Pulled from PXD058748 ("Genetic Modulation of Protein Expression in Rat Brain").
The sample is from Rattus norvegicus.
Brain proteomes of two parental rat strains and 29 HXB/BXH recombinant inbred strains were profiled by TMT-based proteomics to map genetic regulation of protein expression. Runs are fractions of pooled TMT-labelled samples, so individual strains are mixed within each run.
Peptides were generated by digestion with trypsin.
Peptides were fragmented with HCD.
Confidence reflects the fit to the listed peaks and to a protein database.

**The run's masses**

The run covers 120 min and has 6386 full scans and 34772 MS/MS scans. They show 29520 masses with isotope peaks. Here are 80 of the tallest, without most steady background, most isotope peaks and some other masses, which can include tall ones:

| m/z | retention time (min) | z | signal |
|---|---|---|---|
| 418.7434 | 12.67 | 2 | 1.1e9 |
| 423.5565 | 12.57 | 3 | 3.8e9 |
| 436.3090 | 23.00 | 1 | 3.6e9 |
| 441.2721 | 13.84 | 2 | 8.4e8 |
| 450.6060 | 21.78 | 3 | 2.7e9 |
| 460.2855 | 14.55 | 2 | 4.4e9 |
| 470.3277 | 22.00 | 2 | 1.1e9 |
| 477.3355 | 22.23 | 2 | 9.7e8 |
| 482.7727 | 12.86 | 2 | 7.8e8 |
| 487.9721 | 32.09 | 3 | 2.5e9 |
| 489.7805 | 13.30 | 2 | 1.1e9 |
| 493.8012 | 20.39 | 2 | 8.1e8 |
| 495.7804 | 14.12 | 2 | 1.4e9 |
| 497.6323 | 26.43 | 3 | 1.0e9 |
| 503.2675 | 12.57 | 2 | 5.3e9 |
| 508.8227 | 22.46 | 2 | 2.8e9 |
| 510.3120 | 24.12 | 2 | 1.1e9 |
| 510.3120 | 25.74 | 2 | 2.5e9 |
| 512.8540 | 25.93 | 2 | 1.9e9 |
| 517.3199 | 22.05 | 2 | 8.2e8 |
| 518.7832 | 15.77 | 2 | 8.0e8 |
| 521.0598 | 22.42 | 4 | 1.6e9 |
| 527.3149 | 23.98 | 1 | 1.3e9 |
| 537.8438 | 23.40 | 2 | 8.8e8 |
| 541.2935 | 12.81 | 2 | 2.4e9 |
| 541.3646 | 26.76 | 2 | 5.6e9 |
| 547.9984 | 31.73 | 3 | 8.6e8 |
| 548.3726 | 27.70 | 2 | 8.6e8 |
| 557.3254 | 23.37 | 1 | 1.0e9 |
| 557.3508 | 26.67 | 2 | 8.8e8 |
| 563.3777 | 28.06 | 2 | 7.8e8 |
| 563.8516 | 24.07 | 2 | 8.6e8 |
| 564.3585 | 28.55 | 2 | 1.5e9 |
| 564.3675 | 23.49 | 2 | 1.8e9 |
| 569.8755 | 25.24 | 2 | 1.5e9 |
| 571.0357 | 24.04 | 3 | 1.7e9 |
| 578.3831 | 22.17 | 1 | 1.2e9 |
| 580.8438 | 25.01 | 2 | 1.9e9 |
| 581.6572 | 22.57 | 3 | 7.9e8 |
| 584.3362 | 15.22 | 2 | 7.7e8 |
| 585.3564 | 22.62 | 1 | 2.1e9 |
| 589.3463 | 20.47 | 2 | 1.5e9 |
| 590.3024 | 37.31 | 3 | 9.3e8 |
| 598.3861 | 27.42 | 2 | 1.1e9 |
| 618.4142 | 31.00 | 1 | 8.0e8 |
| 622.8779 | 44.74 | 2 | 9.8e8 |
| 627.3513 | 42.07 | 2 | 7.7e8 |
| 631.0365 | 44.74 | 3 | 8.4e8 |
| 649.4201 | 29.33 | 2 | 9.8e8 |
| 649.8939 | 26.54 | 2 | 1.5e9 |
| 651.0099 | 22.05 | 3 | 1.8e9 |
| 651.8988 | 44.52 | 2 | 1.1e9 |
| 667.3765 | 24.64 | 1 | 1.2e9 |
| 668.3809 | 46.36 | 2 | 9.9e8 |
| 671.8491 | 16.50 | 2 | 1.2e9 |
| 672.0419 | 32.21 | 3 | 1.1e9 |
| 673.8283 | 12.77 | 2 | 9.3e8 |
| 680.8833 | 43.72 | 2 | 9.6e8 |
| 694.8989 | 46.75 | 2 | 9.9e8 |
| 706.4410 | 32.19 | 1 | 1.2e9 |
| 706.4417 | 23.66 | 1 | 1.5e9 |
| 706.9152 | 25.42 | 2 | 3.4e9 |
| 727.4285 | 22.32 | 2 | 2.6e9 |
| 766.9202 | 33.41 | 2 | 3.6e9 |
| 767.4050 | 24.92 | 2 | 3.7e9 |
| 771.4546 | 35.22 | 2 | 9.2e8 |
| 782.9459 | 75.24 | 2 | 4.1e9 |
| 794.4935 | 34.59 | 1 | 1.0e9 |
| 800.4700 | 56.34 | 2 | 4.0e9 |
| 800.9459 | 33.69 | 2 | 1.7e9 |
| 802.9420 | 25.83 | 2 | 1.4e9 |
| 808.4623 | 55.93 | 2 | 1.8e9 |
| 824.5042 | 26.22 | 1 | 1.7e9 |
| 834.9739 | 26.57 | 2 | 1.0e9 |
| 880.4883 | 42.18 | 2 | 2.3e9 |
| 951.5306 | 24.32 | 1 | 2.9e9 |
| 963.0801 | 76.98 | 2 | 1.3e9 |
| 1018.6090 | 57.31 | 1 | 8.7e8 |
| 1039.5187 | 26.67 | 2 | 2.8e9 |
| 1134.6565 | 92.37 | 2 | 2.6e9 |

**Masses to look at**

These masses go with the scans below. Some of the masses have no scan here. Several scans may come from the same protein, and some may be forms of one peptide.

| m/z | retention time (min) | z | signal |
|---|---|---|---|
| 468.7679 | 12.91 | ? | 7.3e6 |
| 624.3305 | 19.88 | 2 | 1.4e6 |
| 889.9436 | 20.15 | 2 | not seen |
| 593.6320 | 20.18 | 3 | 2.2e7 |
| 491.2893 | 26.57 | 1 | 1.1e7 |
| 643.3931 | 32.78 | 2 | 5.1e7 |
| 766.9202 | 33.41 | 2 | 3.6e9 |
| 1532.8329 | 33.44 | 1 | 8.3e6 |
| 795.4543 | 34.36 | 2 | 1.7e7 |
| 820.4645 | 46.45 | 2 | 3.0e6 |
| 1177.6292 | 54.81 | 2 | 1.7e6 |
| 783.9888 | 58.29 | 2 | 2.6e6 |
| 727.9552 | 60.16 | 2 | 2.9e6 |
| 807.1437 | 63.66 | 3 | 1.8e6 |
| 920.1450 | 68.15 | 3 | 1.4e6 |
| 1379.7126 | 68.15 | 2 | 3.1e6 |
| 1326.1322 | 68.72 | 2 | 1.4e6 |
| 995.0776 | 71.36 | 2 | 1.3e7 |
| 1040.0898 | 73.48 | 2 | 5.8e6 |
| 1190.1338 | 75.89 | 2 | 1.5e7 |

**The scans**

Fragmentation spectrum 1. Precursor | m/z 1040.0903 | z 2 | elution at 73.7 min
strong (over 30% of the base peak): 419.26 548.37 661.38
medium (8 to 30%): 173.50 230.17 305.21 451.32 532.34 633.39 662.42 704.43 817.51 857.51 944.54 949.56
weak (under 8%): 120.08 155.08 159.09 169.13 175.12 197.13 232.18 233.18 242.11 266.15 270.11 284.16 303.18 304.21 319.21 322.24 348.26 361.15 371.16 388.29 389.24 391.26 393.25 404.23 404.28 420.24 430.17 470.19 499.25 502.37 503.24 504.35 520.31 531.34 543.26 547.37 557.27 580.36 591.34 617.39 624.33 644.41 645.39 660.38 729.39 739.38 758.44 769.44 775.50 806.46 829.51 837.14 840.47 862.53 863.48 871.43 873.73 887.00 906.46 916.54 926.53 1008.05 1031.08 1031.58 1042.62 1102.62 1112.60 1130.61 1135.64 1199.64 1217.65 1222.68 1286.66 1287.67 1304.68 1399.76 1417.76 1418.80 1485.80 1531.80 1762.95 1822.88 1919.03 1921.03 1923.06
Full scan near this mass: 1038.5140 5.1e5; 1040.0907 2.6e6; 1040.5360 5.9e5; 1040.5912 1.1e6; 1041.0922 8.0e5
Fragment annotation:
451.32	y1 +K[TMTpro]
548.37	y2 +P
662.42	y3 +N
775.50	y4 +L
862.53	y5 +S
949.56	y6 +S
1135.64	y7 +W
1222.68	y8 +S
1418.80	y10 +PV
419.26	b1 +[TMTpro]-N
532.34	b2 +L
661.38	b3 +E
758.44	b4 +P
857.51	b5 +V
944.54	b6 +S
1130.61	b7 +W
1217.65	b8 +S
1304.68	b9 +S
1417.76	b10 +L
1531.80	b11 +N
644.41	y3-H2O
645.39	y3-NH3
840.47	b5-NH3
926.53	b6-H2O
1112.60	b7-H2O
1199.64	b8-H2O
1286.66	b9-H2O
1399.76	b10-H2O
391.26	a1
504.35	a2
633.39	a3
829.51	a5
916.54	a6
1102.62	a7
1031.08	precursor-H2O++
1031.58	precursor-NH3++
169.13	internal-PV-CO
197.13	internal-PV
266.15	internal-PVS-H2O
284.16	internal-PVS
361.15	internal-SWS
557.27	internal-PVSWS
159.09	immonium W
305.21	whole tag
1287.67	b9-H2O M+1
Match: [TMTpro]-NLEPVSWSSLNPK[TMTpro], probability 0.99

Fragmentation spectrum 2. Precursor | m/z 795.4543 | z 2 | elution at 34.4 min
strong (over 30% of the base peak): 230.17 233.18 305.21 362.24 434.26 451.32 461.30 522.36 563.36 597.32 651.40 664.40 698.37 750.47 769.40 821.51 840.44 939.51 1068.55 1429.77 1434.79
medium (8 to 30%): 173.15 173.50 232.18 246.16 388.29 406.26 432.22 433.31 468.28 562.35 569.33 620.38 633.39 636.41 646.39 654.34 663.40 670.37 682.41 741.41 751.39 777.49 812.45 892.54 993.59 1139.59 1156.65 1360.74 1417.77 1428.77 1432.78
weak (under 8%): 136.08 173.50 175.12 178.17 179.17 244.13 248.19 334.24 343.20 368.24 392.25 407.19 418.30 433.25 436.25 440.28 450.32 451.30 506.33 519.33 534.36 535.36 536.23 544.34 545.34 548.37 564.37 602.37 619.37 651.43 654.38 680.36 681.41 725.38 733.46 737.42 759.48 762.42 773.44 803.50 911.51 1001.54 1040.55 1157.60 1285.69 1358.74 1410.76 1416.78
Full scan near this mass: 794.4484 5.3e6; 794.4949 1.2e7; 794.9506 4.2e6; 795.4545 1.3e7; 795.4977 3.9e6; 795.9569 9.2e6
Fragment annotation:
451.32	y1 +K[TMTpro]
522.36	y2 +A
651.40	y3 +E
750.47	y4 +V
821.51	y5 +A
892.54	y6 +A
993.59	y7 +T
1156.65	y8 +Y
434.26	b1 +[TMTpro]-E
597.32	b2 +Y
698.37	b3 +T
769.40	b4 +A
840.44	b5 +A
939.51	b6 +V
1068.55	b7 +E
1139.59	b8 +A
433.31	y1-H2O
633.39	y3-H2O
803.50	y5-H2O
680.36	b3-H2O
751.39	b4-H2O
406.26	a1
569.33	a2
670.37	a3
741.41	a4
812.45	a5
911.51	a6
1040.55	a7
244.13	internal-TAA
343.20	internal-TAAV
407.19	internal-YTAA
136.08	immonium Y
305.21	whole tag
Match: [TMTpro]-EYTAAVEAK[TMTpro], probability 0.99

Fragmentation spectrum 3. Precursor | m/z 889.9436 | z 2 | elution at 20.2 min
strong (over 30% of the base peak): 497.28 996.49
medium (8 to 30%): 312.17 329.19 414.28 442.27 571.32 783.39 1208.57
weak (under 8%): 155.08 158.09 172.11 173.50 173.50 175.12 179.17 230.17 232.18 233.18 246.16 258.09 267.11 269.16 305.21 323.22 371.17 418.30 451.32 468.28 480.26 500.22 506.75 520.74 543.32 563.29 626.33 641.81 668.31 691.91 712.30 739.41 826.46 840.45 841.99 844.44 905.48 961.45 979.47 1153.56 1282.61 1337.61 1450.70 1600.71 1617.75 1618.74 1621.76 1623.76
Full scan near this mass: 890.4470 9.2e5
Fragment annotation:
175.12	y1 +R
329.19	y3 +PG
497.28	y5 +PA
626.33	y6 +E
739.41	y7 +L
996.49	y9 +PC[Carbamidomethyl]
1208.57	y11 +PD
1337.61	y12 +E
442.27	b1 +[TMTpro]-H
571.32	b2 +E
783.39	b4 +PD
520.74	b6++ +PC[Carbamidomethyl]
1153.56	b7 +L
1282.61	b8 +E
641.81	b8++
1450.70	b10 +PA
158.09	y1-NH3
312.17	y3-NH3
480.26	y5-NH3
979.47	y9-NH3
414.28	a1
543.32	a2
155.08	internal-PG
258.09	internal-PC[Carbamidomethyl]
371.17	internal-PC[Carbamidomethyl]L
500.22	internal-PC[Carbamidomethyl]LE
668.31	internal-PC[Carbamidomethyl]LEPA
712.30	internal-PDPC[Carbamidomethyl]LE
305.21	whole tag
Match: [TMTpro]-HEPDPC[Carbamidomethyl]LEPAPGR, probability 0.99

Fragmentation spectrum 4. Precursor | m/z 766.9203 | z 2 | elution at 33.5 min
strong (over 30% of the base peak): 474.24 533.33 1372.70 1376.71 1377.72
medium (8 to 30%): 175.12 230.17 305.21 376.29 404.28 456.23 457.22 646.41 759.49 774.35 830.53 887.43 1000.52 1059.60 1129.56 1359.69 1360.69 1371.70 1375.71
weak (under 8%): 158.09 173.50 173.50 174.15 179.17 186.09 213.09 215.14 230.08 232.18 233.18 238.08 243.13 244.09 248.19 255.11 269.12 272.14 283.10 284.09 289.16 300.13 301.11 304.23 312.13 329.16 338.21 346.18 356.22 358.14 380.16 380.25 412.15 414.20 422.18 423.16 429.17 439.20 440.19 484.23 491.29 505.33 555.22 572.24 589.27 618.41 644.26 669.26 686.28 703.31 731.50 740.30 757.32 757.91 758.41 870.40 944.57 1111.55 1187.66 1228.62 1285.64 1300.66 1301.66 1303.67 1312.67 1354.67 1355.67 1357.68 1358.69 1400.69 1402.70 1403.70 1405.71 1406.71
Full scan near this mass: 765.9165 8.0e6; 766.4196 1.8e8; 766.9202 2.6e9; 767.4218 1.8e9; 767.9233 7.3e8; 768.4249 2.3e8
Fragment annotation:
175.12	y1 +R
289.16	y2 +N
346.18	y3 +G
474.24	y4 +Q
589.27	y5 +D
703.31	y6 +N
774.35	y7 +A
887.43	y8 +I
1000.52	y9 +I
1129.56	y10 +E
404.28	b1 +[TMTpro]-V
533.33	b2 +E
646.41	b3 +I
759.49	b4 +I
830.53	b5 +A
944.57	b6 +N
1059.60	b7 +D
1187.66	b8 +Q
158.09	y1-NH3
272.14	y2-NH3
329.16	y3-NH3
456.23	y4-H2O
457.22	y4-NH3
572.24	y5-NH3
686.28	y6-NH3
757.32	y7-NH3
870.40	y8-NH3
1111.55	y10-H2O
376.29	a1
505.33	a2
618.41	a3
731.50	a4
757.91	precursor-H2O++
758.41	precursor-NH3++
186.09	internal-AN
215.14	internal-EI-CO
230.08	internal-ND
243.13	internal-EI
244.09	internal-DQ
300.13	internal-QGN
301.11	internal-AND
338.21	internal-EII-H2O
356.22	internal-EII
358.14	internal-NDQ
414.20	internal-IAND
429.17	internal-ANDQ
305.21	whole tag
Match: [TMTpro]-VEIIANDQGNR, probability 0.99

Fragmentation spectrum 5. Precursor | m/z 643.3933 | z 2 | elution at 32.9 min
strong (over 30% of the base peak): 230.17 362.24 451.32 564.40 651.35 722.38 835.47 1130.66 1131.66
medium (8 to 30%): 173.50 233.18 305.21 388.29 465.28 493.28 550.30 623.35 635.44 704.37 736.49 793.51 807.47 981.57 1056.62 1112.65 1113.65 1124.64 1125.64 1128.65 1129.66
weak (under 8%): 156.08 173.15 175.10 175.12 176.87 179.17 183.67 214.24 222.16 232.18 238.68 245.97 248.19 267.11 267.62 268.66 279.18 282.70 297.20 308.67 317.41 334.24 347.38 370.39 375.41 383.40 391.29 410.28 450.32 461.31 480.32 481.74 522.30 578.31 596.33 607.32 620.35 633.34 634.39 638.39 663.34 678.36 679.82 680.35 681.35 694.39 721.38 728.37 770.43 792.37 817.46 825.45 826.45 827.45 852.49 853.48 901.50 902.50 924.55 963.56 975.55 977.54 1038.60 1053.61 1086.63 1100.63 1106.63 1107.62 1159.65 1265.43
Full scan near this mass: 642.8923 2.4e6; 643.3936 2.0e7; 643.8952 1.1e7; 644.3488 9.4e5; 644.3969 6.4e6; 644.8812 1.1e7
Fragment annotation:
451.32	y1 +K[TMTpro]
564.40	y2 +L
635.44	y3 +A
736.49	y4 +T
793.51	y5 +G
924.55	y6 +M
362.24	b1 +[TMTpro]-G
493.28	b2 +M
550.30	b3 +G
651.35	b4 +T
722.38	b5 +A
835.47	b6 +L
633.34	b4-H2O
704.37	b5-H2O
817.46	b6-H2O
334.24	a1
465.28	a2
522.30	a3
623.35	a4
694.39	a5
807.47	a6
634.39	precursor-H2O++
305.21	whole tag
Match: [TMTpro]-GMGTALK[TMTpro], probability 0.99

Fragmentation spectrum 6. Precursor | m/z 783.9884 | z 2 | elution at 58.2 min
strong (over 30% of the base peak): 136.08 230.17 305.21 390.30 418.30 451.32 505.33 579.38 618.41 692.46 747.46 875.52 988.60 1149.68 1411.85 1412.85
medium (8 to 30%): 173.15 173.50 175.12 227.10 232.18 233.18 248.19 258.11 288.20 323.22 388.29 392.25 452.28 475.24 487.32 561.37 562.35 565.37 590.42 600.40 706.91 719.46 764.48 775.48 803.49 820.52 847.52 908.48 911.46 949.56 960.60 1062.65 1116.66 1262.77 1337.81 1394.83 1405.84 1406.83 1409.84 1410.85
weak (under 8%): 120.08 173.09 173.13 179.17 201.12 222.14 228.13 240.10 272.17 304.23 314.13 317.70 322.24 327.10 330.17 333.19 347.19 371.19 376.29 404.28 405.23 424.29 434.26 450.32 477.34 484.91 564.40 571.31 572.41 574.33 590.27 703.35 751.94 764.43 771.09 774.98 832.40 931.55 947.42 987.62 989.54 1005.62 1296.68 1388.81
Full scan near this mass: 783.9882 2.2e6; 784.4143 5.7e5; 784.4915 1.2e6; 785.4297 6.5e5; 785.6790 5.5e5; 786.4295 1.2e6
Fragment annotation:
451.32	y1 +K[TMTpro]
579.38	y2 +Q
692.46	y3 +I
820.52	y4 +Q
949.56	y5 +E
1062.65	y6 +L
1149.68	y7 +S
418.30	b1 +[TMTpro]-L
505.33	b2 +S
618.41	b3 +L
747.46	b4 +E
875.52	b5 +Q
988.60	b6 +I
1116.66	b7 +Q
561.37	y2-H2O
562.35	y2-NH3
803.49	y4-NH3
931.55	y5-H2O
487.32	b2-H2O
600.40	b3-H2O
390.30	a1
477.34	a2
590.42	a3
719.46	a4
847.52	a5
960.60	a6
774.98	precursor-H2O++
775.48	precursor-NH3++
173.13	internal-SL-CO
201.12	internal-SL
240.10	internal-EQ-H2O
258.11	internal-EQ
330.17	internal-SLE
371.19	internal-LEQ
305.21	whole tag
Match: [TMTpro]-LSLEQIQK[TMTpro], probability 0.99

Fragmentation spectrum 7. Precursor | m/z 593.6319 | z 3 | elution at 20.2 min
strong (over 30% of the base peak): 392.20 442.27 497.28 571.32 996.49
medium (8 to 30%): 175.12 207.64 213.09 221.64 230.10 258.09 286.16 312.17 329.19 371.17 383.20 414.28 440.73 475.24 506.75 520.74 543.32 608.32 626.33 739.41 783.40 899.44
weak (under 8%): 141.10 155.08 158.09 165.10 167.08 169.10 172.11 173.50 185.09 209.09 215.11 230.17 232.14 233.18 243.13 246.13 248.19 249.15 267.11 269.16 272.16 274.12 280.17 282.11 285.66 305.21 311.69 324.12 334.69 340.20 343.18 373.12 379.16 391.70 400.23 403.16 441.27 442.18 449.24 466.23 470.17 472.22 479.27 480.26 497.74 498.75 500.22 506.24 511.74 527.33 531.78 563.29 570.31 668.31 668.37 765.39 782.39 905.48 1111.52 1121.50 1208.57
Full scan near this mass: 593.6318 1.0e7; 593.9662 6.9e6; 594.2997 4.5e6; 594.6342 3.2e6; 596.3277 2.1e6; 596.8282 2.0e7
Same neutral mass as scan 3, in a different charge state and at about the same time. The peaks in common include that scan's b6++, y1, y3, y5, y6, y7, y9 and y11.
Fragment annotation:
175.12	y1 +R
232.14	y2 +G
329.19	y3 +P
165.10	y3++
400.23	y4 +A
497.28	y5 +P
249.15	y5++
626.33	y6 +E
739.41	y7 +L
899.44	y8 +C[Carbamidomethyl]
996.49	y9 +P
498.75	y9++
1111.52	y10 +D
1208.57	y11 +P
442.27	b1 +[TMTpro]-H
221.64	b1++
571.32	b2 +E
286.16	b2++
668.37	b3 +P
334.69	b3++
783.40	b4 +D
392.20	b4++
440.73	b5++ +P
520.74	b6++ +C[Carbamidomethyl]
158.09	y1-NH3
215.11	y2-NH3
312.17	y3-NH3
480.26	y5-NH3
608.32	y6-H2O
765.39	b4-H2O
511.74	b6-H2O++
414.28	a1
543.32	a2
141.10	internal-PA-CO
155.08	internal-PG
169.10	internal-PA
185.09	internal-PD-CO
213.09	internal-PD
230.10	internal-PC[Carbamidomethyl]-CO
243.13	internal-LE
246.13	internal-C[Carbamidomethyl]L-CO
258.09	internal-PC[Carbamidomethyl]
274.12	internal-C[Carbamidomethyl]L
371.17	internal-PC[Carbamidomethyl]L
373.12	internal-DPC[Carbamidomethyl]
403.16	internal-C[Carbamidomethyl]LE
470.17	internal-PDPC[Carbamidomethyl]
500.22	internal-PC[Carbamidomethyl]LE
668.31	internal-PC[Carbamidomethyl]LEPA
305.21	whole tag
Match: [TMTpro]-HEPDPC[Carbamidomethyl]LEPAPGR, probability 0.99

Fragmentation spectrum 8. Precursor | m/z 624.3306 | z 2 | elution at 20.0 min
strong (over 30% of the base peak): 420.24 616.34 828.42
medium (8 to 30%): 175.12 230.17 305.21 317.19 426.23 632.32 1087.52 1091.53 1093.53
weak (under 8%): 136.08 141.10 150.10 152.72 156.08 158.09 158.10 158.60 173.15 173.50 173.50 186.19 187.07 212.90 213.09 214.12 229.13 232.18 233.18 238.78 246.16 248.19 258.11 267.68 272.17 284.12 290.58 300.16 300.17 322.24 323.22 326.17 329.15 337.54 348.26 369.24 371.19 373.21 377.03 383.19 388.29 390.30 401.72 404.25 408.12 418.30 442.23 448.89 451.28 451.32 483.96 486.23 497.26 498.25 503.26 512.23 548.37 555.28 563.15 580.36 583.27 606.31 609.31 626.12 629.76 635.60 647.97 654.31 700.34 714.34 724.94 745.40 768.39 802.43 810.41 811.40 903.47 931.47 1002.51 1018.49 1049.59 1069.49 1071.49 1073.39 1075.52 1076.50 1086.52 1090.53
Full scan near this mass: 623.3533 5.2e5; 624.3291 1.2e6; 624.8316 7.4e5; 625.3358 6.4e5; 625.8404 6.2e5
Fragment annotation:
175.12	y1 +R
246.16	y2 +A
317.19	y3 +A
503.26	y5 +GE
616.34	y6 +L
828.42	y8 +PD
420.24	b1 +[TMTpro]-D
632.32	b3 +PD
745.40	b4 +L
802.43	b5 +G
931.47	b6 +E
1002.51	b7 +A
158.09	y1-NH3
229.13	y2-NH3
300.17	y3-NH3
486.23	y5-NH3
714.34	y7-NH3
810.41	y8-H2O
811.40	y8-NH3
903.47	a6
187.07	internal-GE
213.09	internal-PD
258.11	internal-GEA
300.16	internal-LGE
326.17	internal-PDL
329.15	internal-GEAA
371.19	internal-LGEA
383.19	internal-PDLG
512.23	internal-PDLGE
583.27	internal-PDLGEA
305.21	whole tag
Match: [TMTpro]-DPDLGEAAR, probability 0.99

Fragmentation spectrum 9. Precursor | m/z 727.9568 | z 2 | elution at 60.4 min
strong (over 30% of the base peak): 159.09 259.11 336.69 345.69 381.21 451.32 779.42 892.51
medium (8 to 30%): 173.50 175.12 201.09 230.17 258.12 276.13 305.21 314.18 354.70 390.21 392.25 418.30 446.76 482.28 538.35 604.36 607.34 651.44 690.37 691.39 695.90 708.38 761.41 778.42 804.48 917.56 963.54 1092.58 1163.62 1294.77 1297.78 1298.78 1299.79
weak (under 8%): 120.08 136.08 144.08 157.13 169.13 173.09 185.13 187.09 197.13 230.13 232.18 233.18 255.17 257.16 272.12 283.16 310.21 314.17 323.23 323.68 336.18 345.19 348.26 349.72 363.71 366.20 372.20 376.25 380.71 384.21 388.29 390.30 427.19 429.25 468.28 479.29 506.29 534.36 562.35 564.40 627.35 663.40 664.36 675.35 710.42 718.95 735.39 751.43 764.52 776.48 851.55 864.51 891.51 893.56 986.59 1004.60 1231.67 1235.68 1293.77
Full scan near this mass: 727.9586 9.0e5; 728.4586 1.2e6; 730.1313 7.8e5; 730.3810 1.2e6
Fragment annotation:
451.32	y1 +K[TMTpro]
564.40	y2 +L
651.44	y3 +S
764.52	y4 +I
851.55	y5 +S
418.30	b1 +[TMTpro]-L
604.36	b3 +AD
691.39	b4 +S
804.48	b5 +I
891.51	b6 +S
1004.60	b7 +L
986.59	b7-H2O
390.30	a1
663.40	a4
776.48	a5
718.95	precursor-H2O++
305.21	whole tag
Match: [TMTpro]-LADSISLK[TMTpro], probability 0.90

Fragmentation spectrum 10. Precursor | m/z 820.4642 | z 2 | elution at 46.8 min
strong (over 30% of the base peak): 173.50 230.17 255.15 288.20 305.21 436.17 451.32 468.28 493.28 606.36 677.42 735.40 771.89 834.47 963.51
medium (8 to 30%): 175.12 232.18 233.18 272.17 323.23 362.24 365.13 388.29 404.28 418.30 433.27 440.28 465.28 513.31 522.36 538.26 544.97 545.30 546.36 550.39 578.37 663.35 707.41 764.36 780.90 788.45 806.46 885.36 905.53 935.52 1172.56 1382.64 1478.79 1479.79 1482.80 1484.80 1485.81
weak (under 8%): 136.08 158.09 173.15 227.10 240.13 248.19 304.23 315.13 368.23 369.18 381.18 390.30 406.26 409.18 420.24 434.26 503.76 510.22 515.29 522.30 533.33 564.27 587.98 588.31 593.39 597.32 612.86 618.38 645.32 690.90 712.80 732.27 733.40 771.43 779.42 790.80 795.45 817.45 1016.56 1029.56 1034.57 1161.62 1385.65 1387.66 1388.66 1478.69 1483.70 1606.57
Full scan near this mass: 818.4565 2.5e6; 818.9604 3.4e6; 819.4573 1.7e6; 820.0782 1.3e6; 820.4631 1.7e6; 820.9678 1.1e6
Fragment annotation:
451.32	y1 +K[TMTpro]
677.42	y3 +PE
806.46	y4 +E
905.53	y5 +V
1034.57	y6 +E
362.24	b1 +[TMTpro]-G
493.28	b2 +M
606.36	b3 +I
735.40	b4 +E
834.47	b5 +V
963.51	b6 +E
788.45	y4-H2O
1016.56	y6-H2O
465.28	a2
578.37	a3
707.41	a4
935.52	a6
305.21	whole tag
Match: [TMTpro]-GMIEVEPEK[TMTpro], probability 0.99

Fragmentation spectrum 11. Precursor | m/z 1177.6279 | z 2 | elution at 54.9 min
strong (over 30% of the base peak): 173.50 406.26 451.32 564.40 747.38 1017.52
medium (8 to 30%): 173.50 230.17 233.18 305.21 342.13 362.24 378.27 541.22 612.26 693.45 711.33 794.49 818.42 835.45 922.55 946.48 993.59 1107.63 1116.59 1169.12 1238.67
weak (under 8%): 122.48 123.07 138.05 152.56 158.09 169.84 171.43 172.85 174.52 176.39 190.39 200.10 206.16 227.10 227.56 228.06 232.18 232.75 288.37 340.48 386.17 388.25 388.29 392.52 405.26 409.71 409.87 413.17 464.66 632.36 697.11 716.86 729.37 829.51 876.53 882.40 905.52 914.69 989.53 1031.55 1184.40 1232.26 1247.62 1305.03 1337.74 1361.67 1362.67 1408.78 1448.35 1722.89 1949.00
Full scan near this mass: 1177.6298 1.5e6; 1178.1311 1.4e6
Fragment annotation:
451.32	y1 +K[TMTpro]
564.40	y2 +I
693.45	y3 +E
794.49	y4 +T
922.55	y5 +Q
993.59	y6 +A
1107.63	y7 +N
1238.67	y8 +M
1337.74	y9 +V
1408.78	y10 +A
1722.89	y13 +DAQ
1949.00	y15 +PE
406.26	b1 +[TMTpro]-T
632.36	b3 +PE
747.38	b4 +D
818.42	b5 +A
946.48	b6 +Q
1017.52	b7 +A
1116.59	b8 +V
1247.62	b9 +M
1361.67	b10 +N
905.52	y5-NH3
729.37	b4-H2O
378.27	a1
989.53	a7
1169.12	precursor-NH3++
200.10	internal-AQ
227.10	internal-PE
342.13	internal-PED
386.17	internal-DAQA
413.17	internal-PEDA
541.22	internal-PEDAQ
612.26	internal-PEDAQA
305.21	whole tag
1362.67	b10 M+1
Match: [TMTpro]-TPEDAQAVMNAQTEIK[TMTpro], probability 0.99

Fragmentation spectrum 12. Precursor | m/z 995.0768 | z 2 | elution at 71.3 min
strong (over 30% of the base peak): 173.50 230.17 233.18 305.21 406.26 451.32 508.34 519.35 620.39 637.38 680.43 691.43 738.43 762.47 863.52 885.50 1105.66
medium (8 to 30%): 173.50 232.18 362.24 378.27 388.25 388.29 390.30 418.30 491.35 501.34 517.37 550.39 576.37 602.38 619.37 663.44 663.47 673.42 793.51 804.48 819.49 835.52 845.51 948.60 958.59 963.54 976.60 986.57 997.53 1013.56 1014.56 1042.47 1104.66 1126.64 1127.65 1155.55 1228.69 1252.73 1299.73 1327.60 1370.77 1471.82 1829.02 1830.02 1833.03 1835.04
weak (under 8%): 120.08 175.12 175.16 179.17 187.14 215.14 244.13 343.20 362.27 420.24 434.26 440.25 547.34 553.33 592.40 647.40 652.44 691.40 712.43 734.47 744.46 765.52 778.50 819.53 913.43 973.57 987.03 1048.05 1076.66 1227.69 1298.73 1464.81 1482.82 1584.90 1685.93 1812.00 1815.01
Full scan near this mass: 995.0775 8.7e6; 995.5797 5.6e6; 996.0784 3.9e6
Fragment annotation:
451.32	y1 +K[TMTpro]
508.34	y2 +G
637.38	y3 +E
738.43	y4 +T
885.50	y5 +F
1013.56	y6 +Q
1126.64	y7 +L
1227.69	y8 +T
1298.73	y9 +A
406.26	b1 +[TMTpro]-T
519.35	b2 +I
620.39	b3 +T
691.43	b4 +A
762.47	b5 +A
863.52	b6 +T
976.60	b7 +L
1104.66	b8 +Q
619.37	y3-H2O
501.34	b2-H2O
602.38	b3-H2O
673.42	b4-H2O
744.46	b5-H2O
845.51	b6-H2O
958.59	b7-H2O
378.27	a1
491.35	a2
592.40	a3
663.44	a4
734.47	a5
835.52	a6
948.60	a7
1076.66	a8
986.57	precursor-NH3++
187.14	internal-IT-CO
215.14	internal-IT
244.13	internal-TAA
343.20	internal-TLQ
120.08	immonium F
305.21	whole tag
1014.56	y6 M+1
1127.65	y7 M+1
Match: [TMTpro]-TITAATLQFTEGK[TMTpro], probability 0.99

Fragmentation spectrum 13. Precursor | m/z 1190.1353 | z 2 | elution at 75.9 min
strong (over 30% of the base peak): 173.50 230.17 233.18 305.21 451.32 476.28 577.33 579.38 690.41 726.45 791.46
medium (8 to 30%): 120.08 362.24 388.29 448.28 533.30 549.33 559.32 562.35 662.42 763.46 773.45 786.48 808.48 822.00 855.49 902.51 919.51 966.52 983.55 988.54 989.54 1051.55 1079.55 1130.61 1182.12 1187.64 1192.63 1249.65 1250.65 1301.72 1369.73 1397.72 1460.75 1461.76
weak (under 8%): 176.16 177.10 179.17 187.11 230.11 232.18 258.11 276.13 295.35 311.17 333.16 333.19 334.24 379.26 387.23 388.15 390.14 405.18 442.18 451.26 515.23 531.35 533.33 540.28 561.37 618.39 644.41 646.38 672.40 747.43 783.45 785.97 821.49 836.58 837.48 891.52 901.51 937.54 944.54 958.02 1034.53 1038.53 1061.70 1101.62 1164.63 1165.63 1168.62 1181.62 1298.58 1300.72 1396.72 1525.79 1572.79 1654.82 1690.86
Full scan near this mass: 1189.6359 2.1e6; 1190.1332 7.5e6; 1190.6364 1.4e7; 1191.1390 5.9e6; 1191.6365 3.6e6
Fragment annotation:
451.32	y1 +K[TMTpro]
579.38	y2 +Q
726.45	y3 +F
855.49	y4 +E
983.55	y5 +Q
1130.61	y6 +F
1187.64	y7 +G
1300.72	y8 +L
1460.75	y9 +C[Carbamidomethyl]
362.24	b1 +[TMTpro]-G
476.28	b2 +N
577.33	b3 +T
690.41	b4 +L
791.46	b5 +T
919.51	b6 +Q
1079.55	b7 +C[Carbamidomethyl]
1192.63	b8 +L
1249.65	b9 +G
1396.72	b10 +F
561.37	y2-H2O
562.35	y2-NH3
837.48	y4-H2O
966.52	y5-NH3
559.32	b3-H2O
672.40	b4-H2O
773.45	b5-H2O
901.51	b6-H2O
334.24	a1
448.28	a2
549.33	a3
662.42	a4
763.46	a5
891.52	a6
1051.55	a7
1164.63	a8
1181.62	precursor-NH3++
230.11	internal-TQ
258.11	internal-QE
276.13	internal-FQ
333.16	internal-GFQ
390.14	internal-TQC[Carbamidomethyl]
405.18	internal-FQE
120.08	immonium F
305.21	whole tag
1182.12	precursor-NH3++ M+1
1250.65	b9 M+1
1461.76	y9 M+1
Match: [TMTpro]-GNTLTQC[Carbamidomethyl]LGFQEFQK[TMTpro], probability 0.99

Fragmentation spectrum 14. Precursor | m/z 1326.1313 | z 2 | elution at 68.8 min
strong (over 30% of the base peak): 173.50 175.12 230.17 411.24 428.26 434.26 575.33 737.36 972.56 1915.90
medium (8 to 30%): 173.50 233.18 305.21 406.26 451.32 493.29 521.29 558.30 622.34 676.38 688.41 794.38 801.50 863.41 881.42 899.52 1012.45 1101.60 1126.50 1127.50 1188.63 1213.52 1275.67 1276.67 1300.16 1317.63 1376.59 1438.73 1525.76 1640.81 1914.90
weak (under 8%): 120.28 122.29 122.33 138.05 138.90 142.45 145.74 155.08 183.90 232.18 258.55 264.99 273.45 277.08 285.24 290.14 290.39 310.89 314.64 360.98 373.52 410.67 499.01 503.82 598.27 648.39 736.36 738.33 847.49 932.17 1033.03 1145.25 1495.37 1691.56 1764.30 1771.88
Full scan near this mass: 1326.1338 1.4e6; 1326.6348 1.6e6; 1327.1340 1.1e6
Fragment annotation:
175.12	y1 +R
428.26	y4 +PGV
575.33	y5 +F
688.41	y6 +I
801.50	y7 +L
972.56	y9 +GN
1101.60	y10 +E
1188.63	y11 +S
1275.67	y12 +S
1438.73	y13 +Y
1525.76	y14 +S
1914.90	y18
434.26	b1 +[TMTpro]-E
521.29	b2 +S
622.34	b3 +T
737.36	b4 +D
794.38	b5 +G
881.42	b6 +S
1012.45	b7 +M
1126.50	b8 +N
1213.52	b9 +S
1376.59	b10 +Y
411.24	y4-NH3
558.30	y5-NH3
863.41	b6-H2O
406.26	a1
493.29	a2
155.08	internal-PG
305.21	whole tag
1127.50	b8 M+1
Match: [TMTpro]-ESTDGSMNSYSSEGNLIFPGVR, probability 0.99

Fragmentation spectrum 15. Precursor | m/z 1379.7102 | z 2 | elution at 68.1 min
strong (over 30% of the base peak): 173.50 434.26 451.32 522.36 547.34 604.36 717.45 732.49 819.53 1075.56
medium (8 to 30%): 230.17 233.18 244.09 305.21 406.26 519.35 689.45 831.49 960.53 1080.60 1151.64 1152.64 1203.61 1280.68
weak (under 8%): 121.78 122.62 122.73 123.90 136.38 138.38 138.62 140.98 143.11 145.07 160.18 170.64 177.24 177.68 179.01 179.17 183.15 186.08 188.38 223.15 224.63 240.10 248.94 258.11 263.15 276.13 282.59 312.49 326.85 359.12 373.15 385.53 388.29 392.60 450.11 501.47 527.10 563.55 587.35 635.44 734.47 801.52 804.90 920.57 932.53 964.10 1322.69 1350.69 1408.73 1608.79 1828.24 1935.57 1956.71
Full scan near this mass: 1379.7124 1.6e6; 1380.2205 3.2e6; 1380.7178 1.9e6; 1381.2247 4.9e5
Fragment annotation:
451.32	y1 +K[TMTpro]
522.36	y2 +A
635.44	y3 +L
732.49	y4 +P
819.53	y5 +S
920.57	y6 +T
1080.60	y7 +C[Carbamidomethyl]
1151.64	y8 +A
1280.68	y9 +E
1408.73	y10 +Q
434.26	b1 +[TMTpro]-E
547.34	b2 +I
604.36	b3 +G
717.45	b4 +I
831.49	b5 +N
960.53	b6 +E
1075.56	b7 +D
1203.61	b8 +Q
1350.69	b9 +F
801.52	y5-H2O
406.26	a1
519.35	a2
689.45	a4
932.53	a6
1322.69	a9
240.10	internal-QE-H2O
244.09	internal-NE
258.11	internal-QE
276.13	internal-QF
359.12	internal-NED
305.21	whole tag
1152.64	y8 M+1
Match: [TMTpro]-EIGINEDQFQEAC[Carbamidomethyl]TSPLAK[TMTpro], probability 0.99

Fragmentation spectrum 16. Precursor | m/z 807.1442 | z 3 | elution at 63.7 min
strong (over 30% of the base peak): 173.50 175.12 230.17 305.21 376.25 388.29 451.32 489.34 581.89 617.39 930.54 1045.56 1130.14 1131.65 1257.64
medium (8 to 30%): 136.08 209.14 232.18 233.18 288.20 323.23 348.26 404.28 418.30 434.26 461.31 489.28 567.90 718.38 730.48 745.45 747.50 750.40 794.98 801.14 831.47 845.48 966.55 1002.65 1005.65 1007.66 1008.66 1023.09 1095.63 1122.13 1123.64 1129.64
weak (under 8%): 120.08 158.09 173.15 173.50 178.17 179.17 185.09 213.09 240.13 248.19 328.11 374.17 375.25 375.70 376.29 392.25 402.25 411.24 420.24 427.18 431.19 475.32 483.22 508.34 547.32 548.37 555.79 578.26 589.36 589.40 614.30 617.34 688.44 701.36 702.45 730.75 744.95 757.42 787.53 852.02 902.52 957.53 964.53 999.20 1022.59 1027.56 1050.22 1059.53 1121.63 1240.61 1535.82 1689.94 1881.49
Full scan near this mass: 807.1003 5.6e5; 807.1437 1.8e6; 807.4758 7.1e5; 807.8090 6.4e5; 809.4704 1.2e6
Fragment annotation:
175.12	y1 +R
288.20	y2 +L
402.25	y3 +N
489.28	y4 +S
617.34	y5 +Q
718.38	y6 +T
831.47	y7 +I
930.54	y8 +V
1045.56	y9 +D
1257.64	y11 +PD
1689.94	y12 +K[TMTpro]
845.48	y12++
1022.59	y15++ +LQL
376.25	b1 +[TMTpro]-A
489.34	b2 +L
617.39	b3 +Q
730.48	b4 +L
581.89	b5++ +K[TMTpro]
745.45	b8++ +PDD
794.98	b9++ +V
158.09	y1-NH3
701.36	y6-NH3
1027.56	y9-H2O
1240.61	y11-NH3
957.53	y14-NH3++
348.26	a1
589.40	a3
801.14	precursor-H2O+++
185.09	internal-PD-CO
213.09	internal-PD
328.11	internal-PDD
427.18	internal-PDDV
431.19	internal-TQSN
787.53	internal-LQLK[TMTpro]
305.21	whole tag
1023.09	y15++ M+1
Match: [TMTpro]-ALQLK[TMTpro]PDDVITQSNLR, probability 0.99

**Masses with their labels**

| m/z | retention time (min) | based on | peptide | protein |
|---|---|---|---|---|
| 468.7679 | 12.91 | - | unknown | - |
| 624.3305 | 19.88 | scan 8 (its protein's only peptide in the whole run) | [TMTpro]-DPDLGEAAR | Dchs1 (rests on one peptide) |
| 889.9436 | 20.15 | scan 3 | [TMTpro]-HEPDPC[Carbamidomethyl]LEPAPGR | Brsk1 |
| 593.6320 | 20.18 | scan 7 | [TMTpro]-HEPDPC[Carbamidomethyl]LEPAPGR | Brsk1 |
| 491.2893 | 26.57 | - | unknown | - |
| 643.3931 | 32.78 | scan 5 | [TMTpro]-GMGTALK[TMTpro] | Phb2 |
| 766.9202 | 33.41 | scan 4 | [TMTpro]-VEIIANDQGNR | Hspa8 (or a close relative) |
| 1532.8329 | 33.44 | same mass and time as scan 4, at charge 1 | [TMTpro]-VEIIANDQGNR | Hspa8 (or a close relative) |
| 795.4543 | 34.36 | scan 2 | [TMTpro]-EYTAAVEAK[TMTpro] | Phb2 |
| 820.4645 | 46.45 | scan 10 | [TMTpro]-GMIEVEPEK[TMTpro] | Brsk1 |
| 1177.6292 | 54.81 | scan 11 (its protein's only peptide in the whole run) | [TMTpro]-TPEDAQAVMNAQTEIK[TMTpro] | RCG28404 (A6HVL2) (rests on one peptide) |
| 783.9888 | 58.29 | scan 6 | [TMTpro]-LSLEQIQK[TMTpro] | Brsk1 |
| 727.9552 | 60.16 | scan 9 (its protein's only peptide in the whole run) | [TMTpro]-LADSISLK[TMTpro] | Samd9l (rests on one peptide) |
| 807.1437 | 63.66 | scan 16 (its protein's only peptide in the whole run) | [TMTpro]-ALQLK[TMTpro]PDDVITQSNLR | Tmtc2 (rests on one peptide) |
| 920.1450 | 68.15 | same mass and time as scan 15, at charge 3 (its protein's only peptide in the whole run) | [TMTpro]-EIGINEDQFQEAC[Carbamidomethyl]TSPLAK[TMTpro] | Cfap36 (rests on one peptide) |
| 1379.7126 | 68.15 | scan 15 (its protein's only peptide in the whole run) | [TMTpro]-EIGINEDQFQEAC[Carbamidomethyl]TSPLAK[TMTpro] | Cfap36 (rests on one peptide) |
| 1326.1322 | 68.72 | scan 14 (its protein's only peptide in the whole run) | [TMTpro]-ESTDGSMNSYSSEGNLIFPGVR | Rims2 (rests on one peptide) |
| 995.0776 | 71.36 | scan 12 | [TMTpro]-TITAATLQFTEGK[TMTpro] | Spectrin beta chain (A6HCB4) |
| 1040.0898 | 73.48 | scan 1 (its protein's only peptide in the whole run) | [TMTpro]-NLEPVSWSSLNPK[TMTpro] | Efnb1 (rests on one peptide) |
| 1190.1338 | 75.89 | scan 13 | [TMTpro]-GNTLTQC[Carbamidomethyl]LGFQEFQK[TMTpro] | Spectrin beta chain (A6HCB4) |

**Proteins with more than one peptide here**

- Scans 2 and 5: 2 peptides of Prohibitin-2 (Phb2, Q5XIH7). These scans cover residues 18-24 and 192-200 of its 299 residues.
- Scans 3, 6, 7 and 10: 3 peptides of Serine/threonine-protein kinase BRSK1 (Brsk1, B2DD29). These scans cover residues 264-272, 274-281 and 290-302 of its 778 residues.
- Scans 12 and 13: 2 peptides of Spectrin beta chain (LOC314251, A6HCB4). These scans cover residues 586-598 and 1161-1175 of its 2347 residues.